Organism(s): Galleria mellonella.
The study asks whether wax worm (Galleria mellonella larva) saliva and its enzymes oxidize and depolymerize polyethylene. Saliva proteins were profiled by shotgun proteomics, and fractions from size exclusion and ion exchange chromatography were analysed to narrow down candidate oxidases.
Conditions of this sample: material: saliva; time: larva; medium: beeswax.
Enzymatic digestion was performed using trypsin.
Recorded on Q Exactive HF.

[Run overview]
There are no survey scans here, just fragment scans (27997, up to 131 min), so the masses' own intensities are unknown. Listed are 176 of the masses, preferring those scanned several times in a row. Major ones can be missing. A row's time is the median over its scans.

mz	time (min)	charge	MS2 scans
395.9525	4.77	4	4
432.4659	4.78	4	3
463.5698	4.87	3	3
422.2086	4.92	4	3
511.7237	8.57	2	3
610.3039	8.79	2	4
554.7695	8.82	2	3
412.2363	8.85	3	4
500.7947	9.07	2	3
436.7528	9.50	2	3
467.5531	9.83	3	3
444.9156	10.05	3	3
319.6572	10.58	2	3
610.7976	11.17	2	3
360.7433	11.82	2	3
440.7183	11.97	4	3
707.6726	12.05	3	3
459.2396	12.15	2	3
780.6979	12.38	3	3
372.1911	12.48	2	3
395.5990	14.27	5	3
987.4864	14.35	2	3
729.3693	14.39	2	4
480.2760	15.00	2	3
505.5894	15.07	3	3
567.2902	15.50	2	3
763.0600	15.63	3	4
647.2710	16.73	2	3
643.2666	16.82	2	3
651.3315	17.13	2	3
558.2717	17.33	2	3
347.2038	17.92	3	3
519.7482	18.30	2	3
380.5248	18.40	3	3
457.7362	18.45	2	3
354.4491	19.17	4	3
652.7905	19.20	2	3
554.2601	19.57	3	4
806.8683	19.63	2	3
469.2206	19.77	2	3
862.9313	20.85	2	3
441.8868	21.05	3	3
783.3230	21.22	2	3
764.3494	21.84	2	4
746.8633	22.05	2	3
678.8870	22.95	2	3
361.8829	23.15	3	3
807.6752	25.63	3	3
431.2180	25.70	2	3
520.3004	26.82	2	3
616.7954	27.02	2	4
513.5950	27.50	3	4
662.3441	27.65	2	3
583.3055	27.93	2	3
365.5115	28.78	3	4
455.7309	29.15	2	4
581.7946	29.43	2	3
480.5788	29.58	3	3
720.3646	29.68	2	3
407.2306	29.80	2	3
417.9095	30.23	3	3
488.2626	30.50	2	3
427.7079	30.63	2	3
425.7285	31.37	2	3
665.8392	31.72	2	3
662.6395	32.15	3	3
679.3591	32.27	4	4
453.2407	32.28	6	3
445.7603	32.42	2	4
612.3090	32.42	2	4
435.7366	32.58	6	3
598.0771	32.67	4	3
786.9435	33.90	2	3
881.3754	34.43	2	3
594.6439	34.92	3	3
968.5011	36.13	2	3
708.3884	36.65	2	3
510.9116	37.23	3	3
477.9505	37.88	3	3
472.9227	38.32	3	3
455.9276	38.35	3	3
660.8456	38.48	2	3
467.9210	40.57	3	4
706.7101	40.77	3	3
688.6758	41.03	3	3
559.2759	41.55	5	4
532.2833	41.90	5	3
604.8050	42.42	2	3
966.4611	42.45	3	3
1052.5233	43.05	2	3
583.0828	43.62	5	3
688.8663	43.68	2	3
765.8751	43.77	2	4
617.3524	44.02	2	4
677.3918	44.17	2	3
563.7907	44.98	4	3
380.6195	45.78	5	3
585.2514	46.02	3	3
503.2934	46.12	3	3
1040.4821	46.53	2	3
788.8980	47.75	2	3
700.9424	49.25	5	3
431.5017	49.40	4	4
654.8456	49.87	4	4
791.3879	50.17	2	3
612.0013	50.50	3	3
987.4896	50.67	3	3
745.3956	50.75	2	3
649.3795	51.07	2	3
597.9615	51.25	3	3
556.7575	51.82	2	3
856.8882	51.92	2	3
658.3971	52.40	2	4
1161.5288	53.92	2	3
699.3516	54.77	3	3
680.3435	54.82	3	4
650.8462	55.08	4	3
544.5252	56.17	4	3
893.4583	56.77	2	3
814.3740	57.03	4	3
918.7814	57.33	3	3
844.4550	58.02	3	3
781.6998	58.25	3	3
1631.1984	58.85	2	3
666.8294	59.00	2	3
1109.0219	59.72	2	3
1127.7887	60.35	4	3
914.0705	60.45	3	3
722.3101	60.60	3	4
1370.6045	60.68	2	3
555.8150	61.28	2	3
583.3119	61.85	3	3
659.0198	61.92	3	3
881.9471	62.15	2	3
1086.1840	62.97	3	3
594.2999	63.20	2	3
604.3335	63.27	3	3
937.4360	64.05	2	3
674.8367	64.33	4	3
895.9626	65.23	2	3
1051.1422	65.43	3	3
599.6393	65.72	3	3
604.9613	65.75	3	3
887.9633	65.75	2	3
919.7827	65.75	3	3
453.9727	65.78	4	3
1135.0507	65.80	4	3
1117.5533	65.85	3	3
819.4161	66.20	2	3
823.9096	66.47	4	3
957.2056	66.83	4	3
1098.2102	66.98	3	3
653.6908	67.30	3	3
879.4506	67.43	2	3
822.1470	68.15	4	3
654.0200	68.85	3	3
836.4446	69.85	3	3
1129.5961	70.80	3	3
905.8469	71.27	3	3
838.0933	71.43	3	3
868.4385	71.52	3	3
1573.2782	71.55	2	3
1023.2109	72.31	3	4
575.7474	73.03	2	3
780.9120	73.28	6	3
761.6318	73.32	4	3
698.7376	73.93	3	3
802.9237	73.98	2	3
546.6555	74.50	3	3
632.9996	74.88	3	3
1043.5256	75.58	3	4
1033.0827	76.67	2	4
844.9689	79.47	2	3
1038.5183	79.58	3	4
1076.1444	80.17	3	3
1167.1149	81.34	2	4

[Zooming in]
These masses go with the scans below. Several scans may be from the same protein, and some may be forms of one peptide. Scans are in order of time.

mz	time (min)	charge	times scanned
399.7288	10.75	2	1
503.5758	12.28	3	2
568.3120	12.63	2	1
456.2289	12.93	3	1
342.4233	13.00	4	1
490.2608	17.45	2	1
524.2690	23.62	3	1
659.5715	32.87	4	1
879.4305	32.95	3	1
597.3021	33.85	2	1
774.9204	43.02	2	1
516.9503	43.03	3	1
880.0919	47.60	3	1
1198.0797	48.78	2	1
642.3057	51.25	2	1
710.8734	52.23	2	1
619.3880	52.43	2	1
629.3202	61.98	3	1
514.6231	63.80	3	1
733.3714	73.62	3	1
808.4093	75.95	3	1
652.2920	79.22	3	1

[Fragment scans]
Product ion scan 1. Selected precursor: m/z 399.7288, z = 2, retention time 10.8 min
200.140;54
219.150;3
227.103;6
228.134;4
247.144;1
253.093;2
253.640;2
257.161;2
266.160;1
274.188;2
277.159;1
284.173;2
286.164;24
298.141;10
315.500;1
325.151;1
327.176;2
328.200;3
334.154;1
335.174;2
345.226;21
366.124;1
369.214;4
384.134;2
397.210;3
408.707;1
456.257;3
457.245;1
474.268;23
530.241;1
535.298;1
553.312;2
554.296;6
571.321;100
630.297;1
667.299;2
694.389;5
Peak annotations: 571.321 is y(5), 200.140 is a(2), 286.164 is y(5)²⁺, 474.268 is y(4), 345.226 is y(3), 298.141 is int(PEA), 554.296 is y(5)-NH3, 227.103 is int(PE), 228.134 is b(2), 397.210 is int(PEAV), 456.257 is y(4)-H2O, 328.200 is y(3)-NH3, 257.161 is y(2)-NH3, 553.312 is y(5)-H2O, 274.188 is y(2), 277.159 is y(5)-H2O²⁺, 457.245 is y(4)-NH3
Sequences that fit:
- NLPEAVR | firm, 99%

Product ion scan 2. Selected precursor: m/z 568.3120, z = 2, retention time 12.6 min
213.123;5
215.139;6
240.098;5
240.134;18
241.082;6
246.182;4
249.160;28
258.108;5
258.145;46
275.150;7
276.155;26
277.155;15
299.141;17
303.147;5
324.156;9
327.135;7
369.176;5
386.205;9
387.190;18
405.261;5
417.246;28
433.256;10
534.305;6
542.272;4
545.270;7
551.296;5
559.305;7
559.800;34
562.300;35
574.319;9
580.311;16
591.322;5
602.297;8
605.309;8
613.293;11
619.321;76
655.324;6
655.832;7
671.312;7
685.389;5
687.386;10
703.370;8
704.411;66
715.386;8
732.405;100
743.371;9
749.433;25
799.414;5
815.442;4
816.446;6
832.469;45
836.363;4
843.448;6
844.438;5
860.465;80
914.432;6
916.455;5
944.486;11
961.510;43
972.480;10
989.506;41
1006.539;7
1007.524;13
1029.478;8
Peak annotations: 732.405 is b(6), 860.465 is b(7), 619.321 is b(5), 704.411 is a(6), 258.145 is y(2)-H2O, 832.469 is a(7), 961.510 is a(8), 989.506 is b(8), 562.300 is b(4), 559.800 is precursor-NH3²⁺, 249.160 is int(YL-CO), 276.155 is y(2), 387.190 is y(3)-NH3, 277.155 is int(YL), 972.480 is b(8)-NH3, 433.256 is b(3), 574.319 is y(5), 386.205 is y(3)-H2O, 602.297 is b(5)-NH3, 703.370 is y(6), 545.270 is b(4)-NH3, 559.305 is precursor-H2O²⁺, 816.446 is y(7), 534.305 is a(4), 258.108 is int(QE), 405.261 is a(3), 591.322 is a(5), 303.147 is b(2)-NH3, 799.414 is y(7)-NH3, 240.098 is int(QE-H2O)
Sequences that fit:
- RYLEGLQEK | firm, 99%

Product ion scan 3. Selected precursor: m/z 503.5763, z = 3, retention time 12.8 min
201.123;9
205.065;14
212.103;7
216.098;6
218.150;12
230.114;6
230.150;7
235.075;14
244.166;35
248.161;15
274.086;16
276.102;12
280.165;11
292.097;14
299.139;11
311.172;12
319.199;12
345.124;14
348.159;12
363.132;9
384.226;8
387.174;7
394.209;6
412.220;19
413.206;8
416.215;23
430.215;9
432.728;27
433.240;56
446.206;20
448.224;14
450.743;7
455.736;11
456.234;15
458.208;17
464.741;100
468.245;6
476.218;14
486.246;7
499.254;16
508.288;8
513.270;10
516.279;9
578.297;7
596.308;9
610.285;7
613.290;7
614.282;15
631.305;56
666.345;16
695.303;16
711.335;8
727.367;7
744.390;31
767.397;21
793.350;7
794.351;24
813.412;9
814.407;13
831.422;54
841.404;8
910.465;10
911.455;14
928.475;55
Peak annotations: -
Sequences that fit: no peptide assigned

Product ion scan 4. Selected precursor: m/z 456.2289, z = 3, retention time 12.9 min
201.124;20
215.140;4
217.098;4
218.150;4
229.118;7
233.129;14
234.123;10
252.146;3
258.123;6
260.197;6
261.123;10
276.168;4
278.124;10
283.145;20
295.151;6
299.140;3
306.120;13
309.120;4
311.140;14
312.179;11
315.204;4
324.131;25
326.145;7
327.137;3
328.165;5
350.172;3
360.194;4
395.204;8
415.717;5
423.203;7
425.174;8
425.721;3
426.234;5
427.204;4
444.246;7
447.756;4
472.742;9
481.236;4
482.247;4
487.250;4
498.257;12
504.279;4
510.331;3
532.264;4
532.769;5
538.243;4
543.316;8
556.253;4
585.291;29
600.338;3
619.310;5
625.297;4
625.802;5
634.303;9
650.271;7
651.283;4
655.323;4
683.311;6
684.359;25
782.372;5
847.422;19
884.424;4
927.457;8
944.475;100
Peak annotations: 944.475 is y(7), 585.291 is y(4), 324.131 is int(EGH), 684.359 is y(5), 201.124 is a(2), 847.422 is y(6), 233.129 is int(PY-CO), 306.120 is int(EGH-H2O), 498.257 is y(3), 312.179 is y(2), 261.123 is int(PY), 472.742 is y(7)²⁺, 634.303 is y(10)²⁺, 395.204 is a(4), 927.457 is y(7)-NH3, 229.118 is b(2), 423.203 is b(4), 295.151 is y(2)-NH3, 683.311 is b(6), 625.802 is y(10)-H2O²⁺ M+1, 532.769 is y(8)-H2O²⁺ M+1, 625.297 is y(10)-H2O²⁺, 532.264 is y(8)-H2O²⁺, 655.323 is a(6), 481.236 is y(3)-NH3, 360.194 is int(PYV), 350.172 is int(YVS)
Sequences that fit:
- VEGHPYVSWHR | firm, 99%

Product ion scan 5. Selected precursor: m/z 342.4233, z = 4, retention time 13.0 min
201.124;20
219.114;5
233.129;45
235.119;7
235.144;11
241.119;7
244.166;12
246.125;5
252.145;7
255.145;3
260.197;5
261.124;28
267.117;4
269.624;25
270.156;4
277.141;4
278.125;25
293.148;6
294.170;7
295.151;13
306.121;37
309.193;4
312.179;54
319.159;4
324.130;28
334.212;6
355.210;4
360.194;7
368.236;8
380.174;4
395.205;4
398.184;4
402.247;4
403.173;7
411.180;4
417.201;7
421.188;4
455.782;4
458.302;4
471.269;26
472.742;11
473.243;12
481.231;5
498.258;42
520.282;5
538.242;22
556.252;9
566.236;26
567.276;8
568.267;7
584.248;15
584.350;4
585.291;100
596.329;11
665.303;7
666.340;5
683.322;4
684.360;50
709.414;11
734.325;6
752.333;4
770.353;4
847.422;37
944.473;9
Same neutral mass as scan 4, at another charge and at about the same time. The peaks in common include scan 4's b(6), y(2), y(3), y(4), y(5), y(6), y(7) and y(7)²⁺.
Peak annotations: 585.291 is y(4), 312.179 is y(2), 684.360 is y(5), 233.129 is int(PY-CO), 498.258 is y(3), 847.422 is y(6), 306.121 is int(EGH-H2O), 261.124 is int(PY), 324.130 is int(EGH), 201.124 is a(2), 295.151 is y(2)-NH3, 473.243 is y(7)²⁺ M+1, 472.742 is y(7)²⁺, 944.473 is y(7), 567.276 is y(4)-H2O, 235.119 is int(HP), 241.119 is y(3)-NH3²⁺, 568.267 is y(4)-NH3, 294.170 is y(2)-H2O, 665.303 is b(6)-H2O, 360.194 is int(PYV), 293.148 is y(4)²⁺, 481.231 is y(3)-NH3, 398.184 is int(HPY), 411.180 is int(SWH), 683.322 is b(6)
Sequences that fit:
- VEGHPYVSWHR | firm, 99%

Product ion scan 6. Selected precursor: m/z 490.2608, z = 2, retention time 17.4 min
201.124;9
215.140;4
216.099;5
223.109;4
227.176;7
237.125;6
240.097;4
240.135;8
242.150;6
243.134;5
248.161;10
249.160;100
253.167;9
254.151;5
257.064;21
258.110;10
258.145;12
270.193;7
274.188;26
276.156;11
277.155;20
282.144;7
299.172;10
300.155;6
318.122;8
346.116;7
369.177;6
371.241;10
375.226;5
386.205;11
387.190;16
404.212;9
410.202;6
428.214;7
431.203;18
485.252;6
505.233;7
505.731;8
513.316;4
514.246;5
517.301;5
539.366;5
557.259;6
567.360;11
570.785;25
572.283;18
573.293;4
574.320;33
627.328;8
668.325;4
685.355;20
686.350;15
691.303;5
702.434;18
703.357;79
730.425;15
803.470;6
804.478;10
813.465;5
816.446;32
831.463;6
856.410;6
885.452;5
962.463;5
Against scan 2, the neutral mass is about 156.10 Da lighter. Shared peaks include scan 2's y(2), y(5), y(6) and y(7). Shifted by that mass: that scan's b(3) to 277.155 (b(2) here).
Peak annotations: 249.160 is a(2), 703.357 is y(6), 574.320 is y(5), 816.446 is y(7), 277.155 is b(2), 685.355 is y(6)-H2O, 387.190 is y(3)-NH3, 686.350 is b(6)-H2O, 258.145 is y(2)-H2O, 276.156 is y(2), 386.205 is y(3)-H2O, 299.172 is int(GLQ), 258.110 is int(QE), 404.212 is y(3), 428.214 is int(EGLQ), 282.144 is int(LEG-H2O), 300.155 is int(LEG), 242.150 is int(LQ), 517.301 is y(4), 243.134 is int(LE), 240.097 is int(QE-H2O), 215.140 is int(LE-CO)
Sequences that fit:
- YLEGLQEK | firm, 99%

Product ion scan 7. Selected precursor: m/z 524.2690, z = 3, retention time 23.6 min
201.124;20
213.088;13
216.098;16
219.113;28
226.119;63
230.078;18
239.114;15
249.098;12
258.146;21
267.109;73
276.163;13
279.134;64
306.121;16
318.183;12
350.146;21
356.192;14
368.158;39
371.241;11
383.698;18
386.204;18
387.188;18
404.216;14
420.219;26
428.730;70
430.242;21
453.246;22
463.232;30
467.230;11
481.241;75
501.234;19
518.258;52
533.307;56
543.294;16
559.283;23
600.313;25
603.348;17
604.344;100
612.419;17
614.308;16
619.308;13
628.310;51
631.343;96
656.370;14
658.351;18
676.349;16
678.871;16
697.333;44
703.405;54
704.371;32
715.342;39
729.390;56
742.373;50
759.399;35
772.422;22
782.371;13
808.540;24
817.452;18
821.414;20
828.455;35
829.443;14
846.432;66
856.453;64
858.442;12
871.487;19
Peak annotations: 631.343 is y(5), 481.241 is b(4), 267.109 is b(2), 428.730 is y(7)²⁺, 856.453 is y(7), 226.119 is int(PQ), 518.258 is y(4), 628.310 is b(5), 742.373 is y(6)-NH3, 697.333 is b(6)-H2O, 715.342 is b(6), 368.158 is b(3), 759.399 is y(6), 463.232 is b(4)-H2O, 420.219 is y(7)-NH3²⁺, 600.313 is a(5), 453.246 is a(4), 350.146 is b(3)-H2O, 258.146 is y(2)-H2O, 501.234 is y(4)-NH3, 386.204 is y(3)-H2O, 387.188 is y(3)-NH3, 239.114 is a(2), 356.192 is int(QLN), 404.216 is y(3), 249.098 is b(2)-H2O
Sequences that fit:
- HETLFSPQLNQEK | firm, 99%

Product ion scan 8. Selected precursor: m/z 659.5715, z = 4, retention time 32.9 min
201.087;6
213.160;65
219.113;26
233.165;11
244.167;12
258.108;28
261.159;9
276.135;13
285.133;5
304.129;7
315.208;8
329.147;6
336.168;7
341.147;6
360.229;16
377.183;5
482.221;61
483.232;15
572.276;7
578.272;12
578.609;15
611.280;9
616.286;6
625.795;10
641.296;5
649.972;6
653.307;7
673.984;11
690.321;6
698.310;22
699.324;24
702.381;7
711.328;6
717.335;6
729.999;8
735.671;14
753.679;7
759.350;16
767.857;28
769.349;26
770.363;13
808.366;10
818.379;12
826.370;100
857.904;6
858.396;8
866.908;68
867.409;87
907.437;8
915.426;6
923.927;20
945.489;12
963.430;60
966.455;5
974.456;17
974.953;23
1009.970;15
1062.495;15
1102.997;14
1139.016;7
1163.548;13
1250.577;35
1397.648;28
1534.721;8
Peak annotations: 826.370 is y(8), 867.409 is y(16)²⁺ M+1, 866.908 is y(16)²⁺, 213.160 is b(2), 482.221 is y(9)²⁺, 963.430 is y(9), 1250.577 is y(12), 767.857 is y(14)²⁺, 258.108 is int(AGE), 1397.648 is y(13), 769.349 is y(7), 219.113 is int(FA), 699.324 is y(13)²⁺, 974.953 is y(18)²⁺ M+1, 698.310 is y(6), 923.927 is y(17)²⁺, 974.456 is y(18)²⁺, 759.350 is y(22)³⁺, 360.229 is b(3), 578.609 is y(16)³⁺ M+1, 1009.970 is y(19)²⁺, 1062.495 is y(10), 735.671 is y(21)³⁺, 1102.997 is y(21)²⁺, 1163.548 is y(11), 276.135 is int(FAG), 818.379 is y(15)²⁺, 578.272 is y(16)³⁺, 233.165 is int(LF-CO), 625.795 is y(12)²⁺, 808.366 is y(23)³⁺, 261.159 is int(LF), 611.280 is y(5), 858.396 is y(16)-NH3²⁺, 1534.721 is y(14), 336.168 is int(PTH), 857.904 is y(16)-H2O²⁺, 690.321 is y(13)-H2O²⁺, 649.972 is y(18)³⁺, 329.147 is int(AGEA), 616.286 is y(17)³⁺, 915.426 is y(17)-NH3²⁺, 201.087 is int(EA), 341.147 is y(6)-NH3²⁺, 285.133 is int(HF)
Sequences that fit:
- VLFAGEATNPTHFSTVHGASESGYR | firm, 99%

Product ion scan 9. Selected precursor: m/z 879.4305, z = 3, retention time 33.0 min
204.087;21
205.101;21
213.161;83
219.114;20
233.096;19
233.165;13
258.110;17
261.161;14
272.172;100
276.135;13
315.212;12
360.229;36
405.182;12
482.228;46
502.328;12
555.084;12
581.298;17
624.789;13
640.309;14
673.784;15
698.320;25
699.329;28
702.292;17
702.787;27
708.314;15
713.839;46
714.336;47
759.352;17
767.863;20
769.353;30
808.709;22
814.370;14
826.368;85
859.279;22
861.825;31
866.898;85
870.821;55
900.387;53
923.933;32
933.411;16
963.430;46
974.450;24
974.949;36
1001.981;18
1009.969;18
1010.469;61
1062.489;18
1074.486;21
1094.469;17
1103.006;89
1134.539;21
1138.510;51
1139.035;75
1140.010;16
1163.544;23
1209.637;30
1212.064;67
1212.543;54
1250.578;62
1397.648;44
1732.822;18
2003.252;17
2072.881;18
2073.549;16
Peak annotations: 1103.006 is y(21)²⁺, 866.898 is y(16)²⁺, 826.368 is y(8), 213.161 is b(2), 1212.064 is y(23)²⁺, 1250.578 is y(12), 1010.469 is y(19)²⁺ M+1, 1138.510 is y(22)²⁺, 963.430 is y(9), 482.228 is y(4), 1397.648 is y(13), 974.949 is y(18)²⁺ M+1, 360.229 is b(3), 923.933 is y(17)²⁺, 769.353 is y(7), 699.329 is y(13)²⁺, 698.320 is y(6), 974.450 is y(18)²⁺, 1163.544 is y(11), 1074.486 is y(20)²⁺, 219.114 is int(FA), 767.863 is y(14)²⁺, 1009.969 is y(19)²⁺, 1732.822 is y(16), 1062.489 is y(10), 759.352 is y(14)-NH3²⁺, 258.110 is int(AGE), 1094.469 is y(21)-NH3²⁺, 261.161 is int(LF), 276.135 is int(FAG), 233.165 is int(LF-CO), 405.182 is y(8)-NH3²⁺
Sequences that fit:
- VLFAGEATNPTHFSTVHGASESGYR selected as M+1 | firm, 99%

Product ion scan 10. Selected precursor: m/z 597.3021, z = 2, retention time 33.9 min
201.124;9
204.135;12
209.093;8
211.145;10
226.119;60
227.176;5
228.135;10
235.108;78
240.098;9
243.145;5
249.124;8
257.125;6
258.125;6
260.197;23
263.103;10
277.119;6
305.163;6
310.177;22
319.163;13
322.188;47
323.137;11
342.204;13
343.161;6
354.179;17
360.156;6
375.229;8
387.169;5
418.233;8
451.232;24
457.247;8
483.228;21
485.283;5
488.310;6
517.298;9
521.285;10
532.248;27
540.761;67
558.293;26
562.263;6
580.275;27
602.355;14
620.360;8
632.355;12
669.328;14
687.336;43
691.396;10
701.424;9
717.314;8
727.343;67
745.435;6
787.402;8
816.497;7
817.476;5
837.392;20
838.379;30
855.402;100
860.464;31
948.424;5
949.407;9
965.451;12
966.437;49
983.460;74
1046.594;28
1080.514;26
Peak annotations: 855.402 is y(6), 983.460 is y(7), 540.761 is y(8)²⁺, 727.343 is y(5), 226.119 is int(PQ), 966.437 is y(7)-NH3, 322.188 is y(2), 838.379 is y(6)-NH3, 580.275 is y(4), 532.248 is y(8)-NH3²⁺, 1080.514 is y(8), 451.232 is y(3), 483.228 is y(7)-H2O²⁺, 837.392 is y(6)-H2O, 354.179 is int(PQQ), 965.451 is y(7)-H2O, 211.145 is b(2), 249.124 is int(FE-CO), 277.119 is int(FE), 257.125 is int(QQ), 305.163 is y(2)-NH3, 562.263 is y(4)-H2O
Sequences that fit:
- LPQQFEEFR | firm, 99%

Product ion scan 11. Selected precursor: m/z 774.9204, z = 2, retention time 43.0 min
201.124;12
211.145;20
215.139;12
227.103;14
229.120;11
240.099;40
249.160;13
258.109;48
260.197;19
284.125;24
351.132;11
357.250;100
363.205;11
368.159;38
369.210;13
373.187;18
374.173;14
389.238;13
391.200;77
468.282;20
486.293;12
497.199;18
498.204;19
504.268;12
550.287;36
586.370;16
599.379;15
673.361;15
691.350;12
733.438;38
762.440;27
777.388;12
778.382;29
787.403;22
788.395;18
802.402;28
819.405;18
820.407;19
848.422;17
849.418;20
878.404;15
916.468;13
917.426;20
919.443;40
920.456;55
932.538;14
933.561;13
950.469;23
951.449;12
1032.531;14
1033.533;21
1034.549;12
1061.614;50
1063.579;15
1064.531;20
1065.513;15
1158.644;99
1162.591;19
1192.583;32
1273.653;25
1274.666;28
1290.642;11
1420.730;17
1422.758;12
Peak annotations: 357.250 is y(3), 1158.644 is y(10), 391.200 is b(3), 1192.583 is b(10), 1274.666 is y(11) M+1, 762.440 is y(6), 1273.653 is y(11), 284.125 is int(PEG), 950.469 is b(8), 787.403 is b(7), 468.282 is y(4)-H2O, 260.197 is y(2), 373.187 is b(3)-H2O, 1420.730 is y(12), 673.361 is int(PEGIYL), 599.379 is y(5), 932.538 is y(8), 374.173 is b(3)-NH3, 486.293 is y(4), 363.205 is a(3)
Sequences that fit:
- KFDPEGIYLEPLK | firm, 99%

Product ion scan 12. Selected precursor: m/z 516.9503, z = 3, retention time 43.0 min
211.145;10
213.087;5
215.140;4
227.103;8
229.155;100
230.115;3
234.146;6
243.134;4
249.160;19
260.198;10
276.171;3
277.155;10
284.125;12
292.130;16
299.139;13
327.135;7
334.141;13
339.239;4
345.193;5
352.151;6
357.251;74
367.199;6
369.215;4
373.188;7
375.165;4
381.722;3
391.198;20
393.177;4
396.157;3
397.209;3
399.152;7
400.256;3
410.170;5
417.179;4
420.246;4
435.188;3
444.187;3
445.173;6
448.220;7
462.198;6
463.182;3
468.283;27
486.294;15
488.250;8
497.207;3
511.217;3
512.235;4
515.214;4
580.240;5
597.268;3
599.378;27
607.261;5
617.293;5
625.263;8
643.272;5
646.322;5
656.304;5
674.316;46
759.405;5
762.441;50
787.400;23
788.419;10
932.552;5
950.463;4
Same neutral mass as scan 11, at another charge and at about the same time. Recurring here: that scan's b(7), b(8), y(2), y(3), y(4), y(5), y(6) and y(8).
Peak annotations: 357.251 is y(3), 762.441 is y(6), 674.316 is b(6), 468.283 is y(4)-H2O, 599.378 is y(5), 787.400 is b(7), 391.198 is b(3), 249.160 is int(IY-CO), 486.294 is y(4), 284.125 is int(PEG), 277.155 is int(IY), 211.145 is int(PL), 260.198 is y(2), 488.250 is b(4), 227.103 is int(PE), 399.152 is int(DPEG), 373.188 is b(3)-H2O, 213.087 is int(DP), 759.405 is a(7), 656.304 is b(6)-H2O, 646.322 is a(6), 617.293 is b(5), 932.552 is y(8), 950.463 is b(8), 339.239 is y(3)-H2O, 215.140 is int(LE-CO), 243.134 is int(LE), 397.209 is int(PEGI), 276.171 is b(2), 381.722 is y(6)²⁺
Sequences that fit:
- KFDPEGIYLEPLK | firm, 99%

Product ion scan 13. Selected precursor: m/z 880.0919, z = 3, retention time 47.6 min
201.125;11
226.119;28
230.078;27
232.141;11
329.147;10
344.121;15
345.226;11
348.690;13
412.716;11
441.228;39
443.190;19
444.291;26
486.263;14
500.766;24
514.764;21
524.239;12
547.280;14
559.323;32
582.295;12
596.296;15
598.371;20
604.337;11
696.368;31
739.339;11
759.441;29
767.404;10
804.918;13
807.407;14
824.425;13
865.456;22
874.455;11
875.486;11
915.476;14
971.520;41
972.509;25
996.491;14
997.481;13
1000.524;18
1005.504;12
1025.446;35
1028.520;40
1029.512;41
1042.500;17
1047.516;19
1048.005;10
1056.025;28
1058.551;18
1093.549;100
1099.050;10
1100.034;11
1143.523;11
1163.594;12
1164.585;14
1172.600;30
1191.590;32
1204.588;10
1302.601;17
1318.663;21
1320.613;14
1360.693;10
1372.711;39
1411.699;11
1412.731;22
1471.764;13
Peak annotations: 1093.549 is y(9), 1025.446 is b(9), 865.456 is y(7), 1318.663 is y(11), 1302.601 is b(12)-H2O, 996.491 is y(8), 547.280 is y(9)²⁺, 807.407 is y(14)²⁺, 1320.613 is b(12), 1204.588 is y(10)-NH3
Sequences that fit:
- FSSQFFHGSPPTPQPMGQYITQR | tentative, 60%

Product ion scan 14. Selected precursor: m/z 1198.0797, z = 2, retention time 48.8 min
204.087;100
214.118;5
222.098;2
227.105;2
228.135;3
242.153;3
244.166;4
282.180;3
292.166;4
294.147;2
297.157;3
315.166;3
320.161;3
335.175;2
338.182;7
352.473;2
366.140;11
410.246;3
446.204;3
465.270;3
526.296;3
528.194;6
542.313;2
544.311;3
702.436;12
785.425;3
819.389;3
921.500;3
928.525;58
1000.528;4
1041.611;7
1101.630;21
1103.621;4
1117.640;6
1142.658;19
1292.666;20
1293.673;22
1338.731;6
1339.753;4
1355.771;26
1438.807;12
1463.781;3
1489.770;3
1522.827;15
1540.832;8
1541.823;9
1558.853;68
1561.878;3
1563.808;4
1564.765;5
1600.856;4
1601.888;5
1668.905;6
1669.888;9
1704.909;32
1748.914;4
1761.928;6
Peak annotations: 204.087 is HexNAc oxonium, 1558.853 is Y1, 928.525 is y(8), 1704.909 is Y1+Fuc, 1355.771 is Y0, 1142.658 is y(10), 702.436 is y(6), 366.140 is HexHexNAc oxonium, 1041.611 is y(9), 1761.928 is Y2, 528.194 is Hex2HexNAc oxonium, 214.118 is b(2), 297.157 is b(3)-H2O, 282.180 is int(PIA), 315.166 is b(3), 227.105 is int(PE)
Sequences that fit:
- N(+1038.38)VTIPEPIAFVR selected as M+1 | good, 90%

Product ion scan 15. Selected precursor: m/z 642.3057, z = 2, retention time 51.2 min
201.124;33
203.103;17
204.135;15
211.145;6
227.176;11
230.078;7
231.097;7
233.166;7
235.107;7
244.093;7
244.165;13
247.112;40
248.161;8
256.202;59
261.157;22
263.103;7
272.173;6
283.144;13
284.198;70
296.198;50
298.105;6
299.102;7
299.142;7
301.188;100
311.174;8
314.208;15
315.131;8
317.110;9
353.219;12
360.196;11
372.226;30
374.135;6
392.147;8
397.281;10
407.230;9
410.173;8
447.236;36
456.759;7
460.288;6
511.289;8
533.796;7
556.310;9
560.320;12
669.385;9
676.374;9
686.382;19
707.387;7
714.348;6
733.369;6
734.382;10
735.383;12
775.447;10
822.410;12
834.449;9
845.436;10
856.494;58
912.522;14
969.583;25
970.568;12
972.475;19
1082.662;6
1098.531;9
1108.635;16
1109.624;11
Peak annotations: 447.236 is y(3), 261.157 is y(2), 822.410 is y(6), 560.320 is y(4), 1098.531 is y(8), 315.131 is b(3), 707.387 is y(5), 298.105 is b(3)-NH3
Sequences that fit:
- GQEFDFIWNK | good, 90%
Likely interfering peptide: ISLLGLNSLAPGK (2+, m/z 641.89): 201.124 is b(2), 204.135 is y(2), 301.188 is y(3), 314.208 is b(3), 372.226 is y(4), 686.382 is y(7), 856.494 is y(9), 1082.662 is y(11)

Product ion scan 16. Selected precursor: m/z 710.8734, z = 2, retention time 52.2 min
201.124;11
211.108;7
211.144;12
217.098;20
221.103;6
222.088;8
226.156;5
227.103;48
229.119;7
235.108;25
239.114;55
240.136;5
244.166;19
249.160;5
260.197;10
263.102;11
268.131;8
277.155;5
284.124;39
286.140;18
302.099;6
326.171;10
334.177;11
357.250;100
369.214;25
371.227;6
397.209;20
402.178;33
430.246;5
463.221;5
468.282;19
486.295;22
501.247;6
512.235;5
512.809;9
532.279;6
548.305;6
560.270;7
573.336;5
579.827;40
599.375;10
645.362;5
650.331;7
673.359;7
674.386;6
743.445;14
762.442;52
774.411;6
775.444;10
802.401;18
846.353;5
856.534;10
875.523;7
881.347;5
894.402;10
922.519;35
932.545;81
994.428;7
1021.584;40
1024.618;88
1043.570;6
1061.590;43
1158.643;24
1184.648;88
Compared with scan 11, this peptide measures about 128.09 Da lighter. The peaks in common include that scan's y(2), y(3), y(4), y(5), y(6), y(8) and y(10). Moved by the same mass: that scan's b(3) to 263.102 (b(2) here).
Peak annotations: 357.250 is y(3), 932.545 is y(8), 762.442 is y(6), 1061.590 is y(9), 579.827 is y(10)²⁺, 284.124 is int(PEG), 235.108 is a(2), 1158.643 is y(10), 486.295 is y(4), 397.209 is int(PEGI), 468.282 is y(4)-H2O, 263.102 is b(2), 334.177 is int(GIY), 260.197 is y(2), 599.375 is y(5), 560.270 is int(PEGIY), 875.523 is y(7), 673.359 is int(PEGIYL), 1043.570 is y(9)-H2O, 463.221 is int(EGIY)
Sequences that fit:
- FDPEGIYLEPLK | firm, 99%

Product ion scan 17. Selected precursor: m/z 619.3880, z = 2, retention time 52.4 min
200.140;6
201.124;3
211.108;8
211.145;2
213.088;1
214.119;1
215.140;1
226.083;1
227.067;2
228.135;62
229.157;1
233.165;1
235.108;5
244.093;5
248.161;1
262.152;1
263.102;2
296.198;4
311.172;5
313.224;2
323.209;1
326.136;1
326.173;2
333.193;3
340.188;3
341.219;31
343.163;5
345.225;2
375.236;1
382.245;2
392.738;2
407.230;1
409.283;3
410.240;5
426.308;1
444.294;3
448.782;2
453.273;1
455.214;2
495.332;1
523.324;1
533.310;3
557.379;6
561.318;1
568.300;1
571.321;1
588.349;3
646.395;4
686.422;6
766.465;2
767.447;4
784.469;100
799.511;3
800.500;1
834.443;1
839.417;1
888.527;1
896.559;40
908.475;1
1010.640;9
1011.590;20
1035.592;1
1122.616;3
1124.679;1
Peak annotations: 784.469 is y(7), 228.135 is b(2), 341.219 is b(3), 1010.640 is y(9), 211.108 is b(2)-NH3, 200.140 is a(2), 311.172 is int(PVN), 410.240 is int(PVNV), 767.447 is y(7)-NH3, 588.349 is y(5), 201.124 is int(LS), 392.738 is y(7)²⁺, 766.465 is y(7)-H2O, 211.145 is int(IP), 313.224 is a(3), 323.209 is b(3)-H2O, 523.324 is int(PVNVL), 1124.679 is y(10), 214.119 is int(VN), 262.152 is y(2), 375.236 is y(3), 571.321 is y(5)-NH3
Sequences that fit:
- INLIPVNVLSR | firm, 99%

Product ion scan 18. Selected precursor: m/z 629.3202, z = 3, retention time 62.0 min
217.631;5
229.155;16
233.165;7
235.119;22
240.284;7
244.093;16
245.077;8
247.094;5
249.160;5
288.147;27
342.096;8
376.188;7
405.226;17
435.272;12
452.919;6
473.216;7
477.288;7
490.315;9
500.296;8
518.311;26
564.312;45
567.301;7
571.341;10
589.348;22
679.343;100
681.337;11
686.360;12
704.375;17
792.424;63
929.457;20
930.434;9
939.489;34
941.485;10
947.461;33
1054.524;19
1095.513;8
Peak annotations: 679.343 is y(5), 792.424 is y(6), 564.312 is y(4), 939.489 is y(7), 947.461 is b(9), 288.147 is b(3)-H2O, 518.311 is b(5), 589.348 is b(6), 235.119 is b(2), 929.457 is b(9)-H2O, 1054.524 is y(8), 405.226 is b(4), 704.375 is b(7), 244.093 is int(DQ), 686.360 is b(7)-H2O, 435.272 is y(3), 571.341 is b(6)-H2O, 930.434 is b(9)-NH3, 490.315 is a(5), 500.296 is b(5)-H2O, 245.077 is int(DE), 376.188 is int(DFI)
Sequences that fit:
- HPAVLADQDFIDEFLR | firm, 99%

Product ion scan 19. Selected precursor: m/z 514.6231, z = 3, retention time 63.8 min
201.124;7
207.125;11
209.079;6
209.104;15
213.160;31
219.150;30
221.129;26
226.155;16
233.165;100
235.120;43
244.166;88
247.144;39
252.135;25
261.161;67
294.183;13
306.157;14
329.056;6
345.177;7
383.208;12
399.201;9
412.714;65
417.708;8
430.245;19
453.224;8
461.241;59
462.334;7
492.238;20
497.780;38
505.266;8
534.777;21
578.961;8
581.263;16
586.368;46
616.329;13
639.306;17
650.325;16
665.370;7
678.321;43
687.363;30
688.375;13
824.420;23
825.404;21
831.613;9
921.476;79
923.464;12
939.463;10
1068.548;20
Peak annotations: 244.166 is y(2), 921.476 is y(7), 412.714 is y(6)²⁺, 461.241 is y(7)²⁺, 678.321 is int(PHAWW), 213.160 is b(2), 687.363 is y(5), 824.420 is y(6), 534.777 is y(8)²⁺, 492.238 is int(PHAW), 1068.548 is y(8), 430.245 is y(3), 581.263 is int(HAWW), 226.155 is y(2)-H2O, 306.157 is int(PHA), 616.329 is y(4), 453.224 is int(FPHA)
Sequences that fit:
- IVFLFPHAWWPK selected as M+1 | firm, 99%

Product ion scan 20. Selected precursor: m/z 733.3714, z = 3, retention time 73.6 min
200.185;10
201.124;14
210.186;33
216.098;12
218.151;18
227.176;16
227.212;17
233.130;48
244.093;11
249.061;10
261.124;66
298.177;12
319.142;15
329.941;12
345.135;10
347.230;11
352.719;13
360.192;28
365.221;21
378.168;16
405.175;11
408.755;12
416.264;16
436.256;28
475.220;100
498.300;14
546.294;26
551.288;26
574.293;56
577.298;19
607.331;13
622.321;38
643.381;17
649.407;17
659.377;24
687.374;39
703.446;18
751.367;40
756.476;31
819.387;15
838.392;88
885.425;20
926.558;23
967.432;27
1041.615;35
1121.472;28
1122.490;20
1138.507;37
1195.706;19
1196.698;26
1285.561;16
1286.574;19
Peak annotations: 475.220 is y(9)-H2O²⁺, 838.392 is y(8), 574.293 is int(PYVDV), 751.367 is y(7), 687.374 is int(PYVDVL), 622.321 is y(6), 1138.507 is y(11), 360.192 is int(PYV), 436.256 is y(4), 1121.472 is y(11)-NH3, 967.432 is y(9), 551.288 is y(5), 365.221 is y(3), 1286.574 is y(12) M+1, 218.151 is y(2), 1285.561 is y(12), 378.168 is int(YVD), 227.176 is b(2), 319.142 is int(FGN), 201.124 is y(2)-NH3, 405.175 is int(ADAF)
Sequences that fit:
- LLPYVDVLFGNESEADAFAK | firm, 99%

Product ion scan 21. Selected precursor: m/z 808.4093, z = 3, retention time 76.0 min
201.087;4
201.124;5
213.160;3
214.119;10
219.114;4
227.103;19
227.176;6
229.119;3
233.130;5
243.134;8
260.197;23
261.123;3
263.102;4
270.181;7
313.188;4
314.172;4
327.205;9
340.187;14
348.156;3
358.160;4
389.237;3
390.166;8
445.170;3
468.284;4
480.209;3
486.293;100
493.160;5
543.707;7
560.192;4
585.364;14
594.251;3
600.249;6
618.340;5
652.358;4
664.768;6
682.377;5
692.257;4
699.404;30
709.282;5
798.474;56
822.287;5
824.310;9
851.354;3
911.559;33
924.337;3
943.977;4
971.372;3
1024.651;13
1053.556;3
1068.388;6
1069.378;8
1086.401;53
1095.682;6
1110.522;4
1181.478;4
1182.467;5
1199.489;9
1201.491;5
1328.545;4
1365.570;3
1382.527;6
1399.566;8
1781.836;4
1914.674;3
Peak annotations: 486.293 is y(4), 798.474 is y(7), 1086.401 is b(9), 911.559 is y(8), 699.404 is y(6), 260.197 is y(2), 227.103 is int(PE), 340.187 is int(PEL), 585.364 is y(5), 1024.651 is y(9), 214.119 is int(VN), 327.205 is int(IVN), 824.310 is b(7), 1199.489 is b(10), 243.134 is int(IE), 1069.378 is b(9)-NH3, 1399.566 is b(12), 1095.682 is y(10), 227.176 is int(LI), 1068.388 is b(9)-H2O, 1382.527 is b(12)-NH3, 1182.467 is b(10)-NH3, 709.282 is b(6), 682.377 is y(6)-NH3, 201.124 is int(DI-CO), 493.160 is int(DDFD), 468.284 is y(4)-H2O, 314.172 is int(IEA), 1328.545 is b(11), 313.188 is int(VNV), 692.257 is b(6)-NH3, 263.102 is int(DF), 358.160 is int(DIE), 201.087 is int(EA), 1181.478 is b(10)-H2O, 971.372 is b(8), 594.251 is b(5), 480.209 is b(4), 213.160 is int(IV), 229.119 is int(DI), 348.156 is b(3)-H2O, 445.170 is int(TNND), 389.237 is y(3)
Sequences that fit:
- YTTNNDDFDIEALIVNVPELK | firm, 99%

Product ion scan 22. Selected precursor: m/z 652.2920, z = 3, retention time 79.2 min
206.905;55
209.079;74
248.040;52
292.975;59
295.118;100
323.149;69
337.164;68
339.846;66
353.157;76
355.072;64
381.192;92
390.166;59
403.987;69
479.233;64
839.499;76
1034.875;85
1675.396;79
Peak annotations: -
Sequences that fit: unidentified

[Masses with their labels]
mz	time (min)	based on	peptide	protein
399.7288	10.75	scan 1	NLPEAVR	Uncharacterized protein LOC113521573 (A0A6J1X0R4)
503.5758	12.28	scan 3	no label	-
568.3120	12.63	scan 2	RYLEGLQEK	Uncharacterized protein LOC113521573 (A0A6J1X0R4)
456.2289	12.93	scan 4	VEGHPYVSWHR	Possible lysine-specific histone demethylase 1-like (A0ABM3MA76)
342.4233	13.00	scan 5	VEGHPYVSWHR	Possible lysine-specific histone demethylase 1-like (A0ABM3MA76)
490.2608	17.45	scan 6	YLEGLQEK	Uncharacterized protein LOC113521573 (A0A6J1X0R4)
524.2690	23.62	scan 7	HETLFSPQLNQEK	Possible lysine-specific histone demethylase 1-like (A0ABM3MA76)
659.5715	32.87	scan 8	VLFAGEATNPTHFSTVHGASESGYR	Possible lysine-specific histone demethylase 1-like (A0ABM3MA76)
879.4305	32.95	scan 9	VLFAGEATNPTHFSTVHGASESGYR selected as M+1	Possible lysine-specific histone demethylase 1-like (A0ABM3MA76)
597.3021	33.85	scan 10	LPQQFEEFR	Uncharacterized protein LOC113521573 (A0A6J1X0R4)
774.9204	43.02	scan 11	KFDPEGIYLEPLK	Uncharacterized protein LOC113521573 (A0A6J1X0R4)
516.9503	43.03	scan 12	KFDPEGIYLEPLK	Uncharacterized protein LOC113521573 (A0A6J1X0R4)
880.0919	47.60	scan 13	FSSQFFHGSPPTPQPMGQYITQR (uncertain)	Possible lysine-specific histone demethylase 1-like (A0ABM3MA76), if the peptide is right
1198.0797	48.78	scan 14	N(+1038.38)VTIPEPIAFVR selected as M+1	Possible lysine-specific histone demethylase 1-like (A0ABM3MA76)
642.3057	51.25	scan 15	GQEFDFIWNK	Possible lysine-specific histone demethylase 1-like (A0ABM3MA76)
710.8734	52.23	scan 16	FDPEGIYLEPLK	Uncharacterized protein LOC113521573 (A0A6J1X0R4)
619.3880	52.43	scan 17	INLIPVNVLSR	Adenosine kinase (A0ABM3MI61)
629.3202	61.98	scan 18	HPAVLADQDFIDEFLR	Possible lysine-specific histone demethylase 1-like (A0ABM3MA76)
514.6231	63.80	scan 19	IVFLFPHAWWPK selected as M+1	Possible lysine-specific histone demethylase 1-like (A0ABM3MA76)
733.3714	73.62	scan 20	LLPYVDVLFGNESEADAFAK	Adenosine kinase (A0ABM3MI61)
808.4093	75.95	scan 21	YTTNNDDFDIEALIVNVPELK	Uncharacterized protein LOC113521573 (A0A6J1X0R4)
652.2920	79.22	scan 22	no label	-

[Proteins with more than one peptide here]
- Scans 1, 2, 6, 10, 11, 12, 16 and 21: 7 peptides of Uncharacterized protein LOC113521573 (LOC113521573, A0A6J1X0R4). These scans cover residues 156-176, 198-204, 220-237 and 239-251 of its 257 residues.
- Scans 4, 5, 7, 8, 9, 14, 15, 18 and 19: 7 peptides of Possible lysine-specific histone demethylase 1-like (LOC113513793, A0ABM3MA76). These scans cover residues 170-185, 212-222, 294-306, 321-342, 406-417 and 460-484 of its 493 residues. Scan 13 may belong here too.
- Scans 17 and 20: 2 peptides of Adenosine kinase (LOC113513171, A0ABM3MI61). These scans cover residues 212-231 and 278-288 of its 346 residues.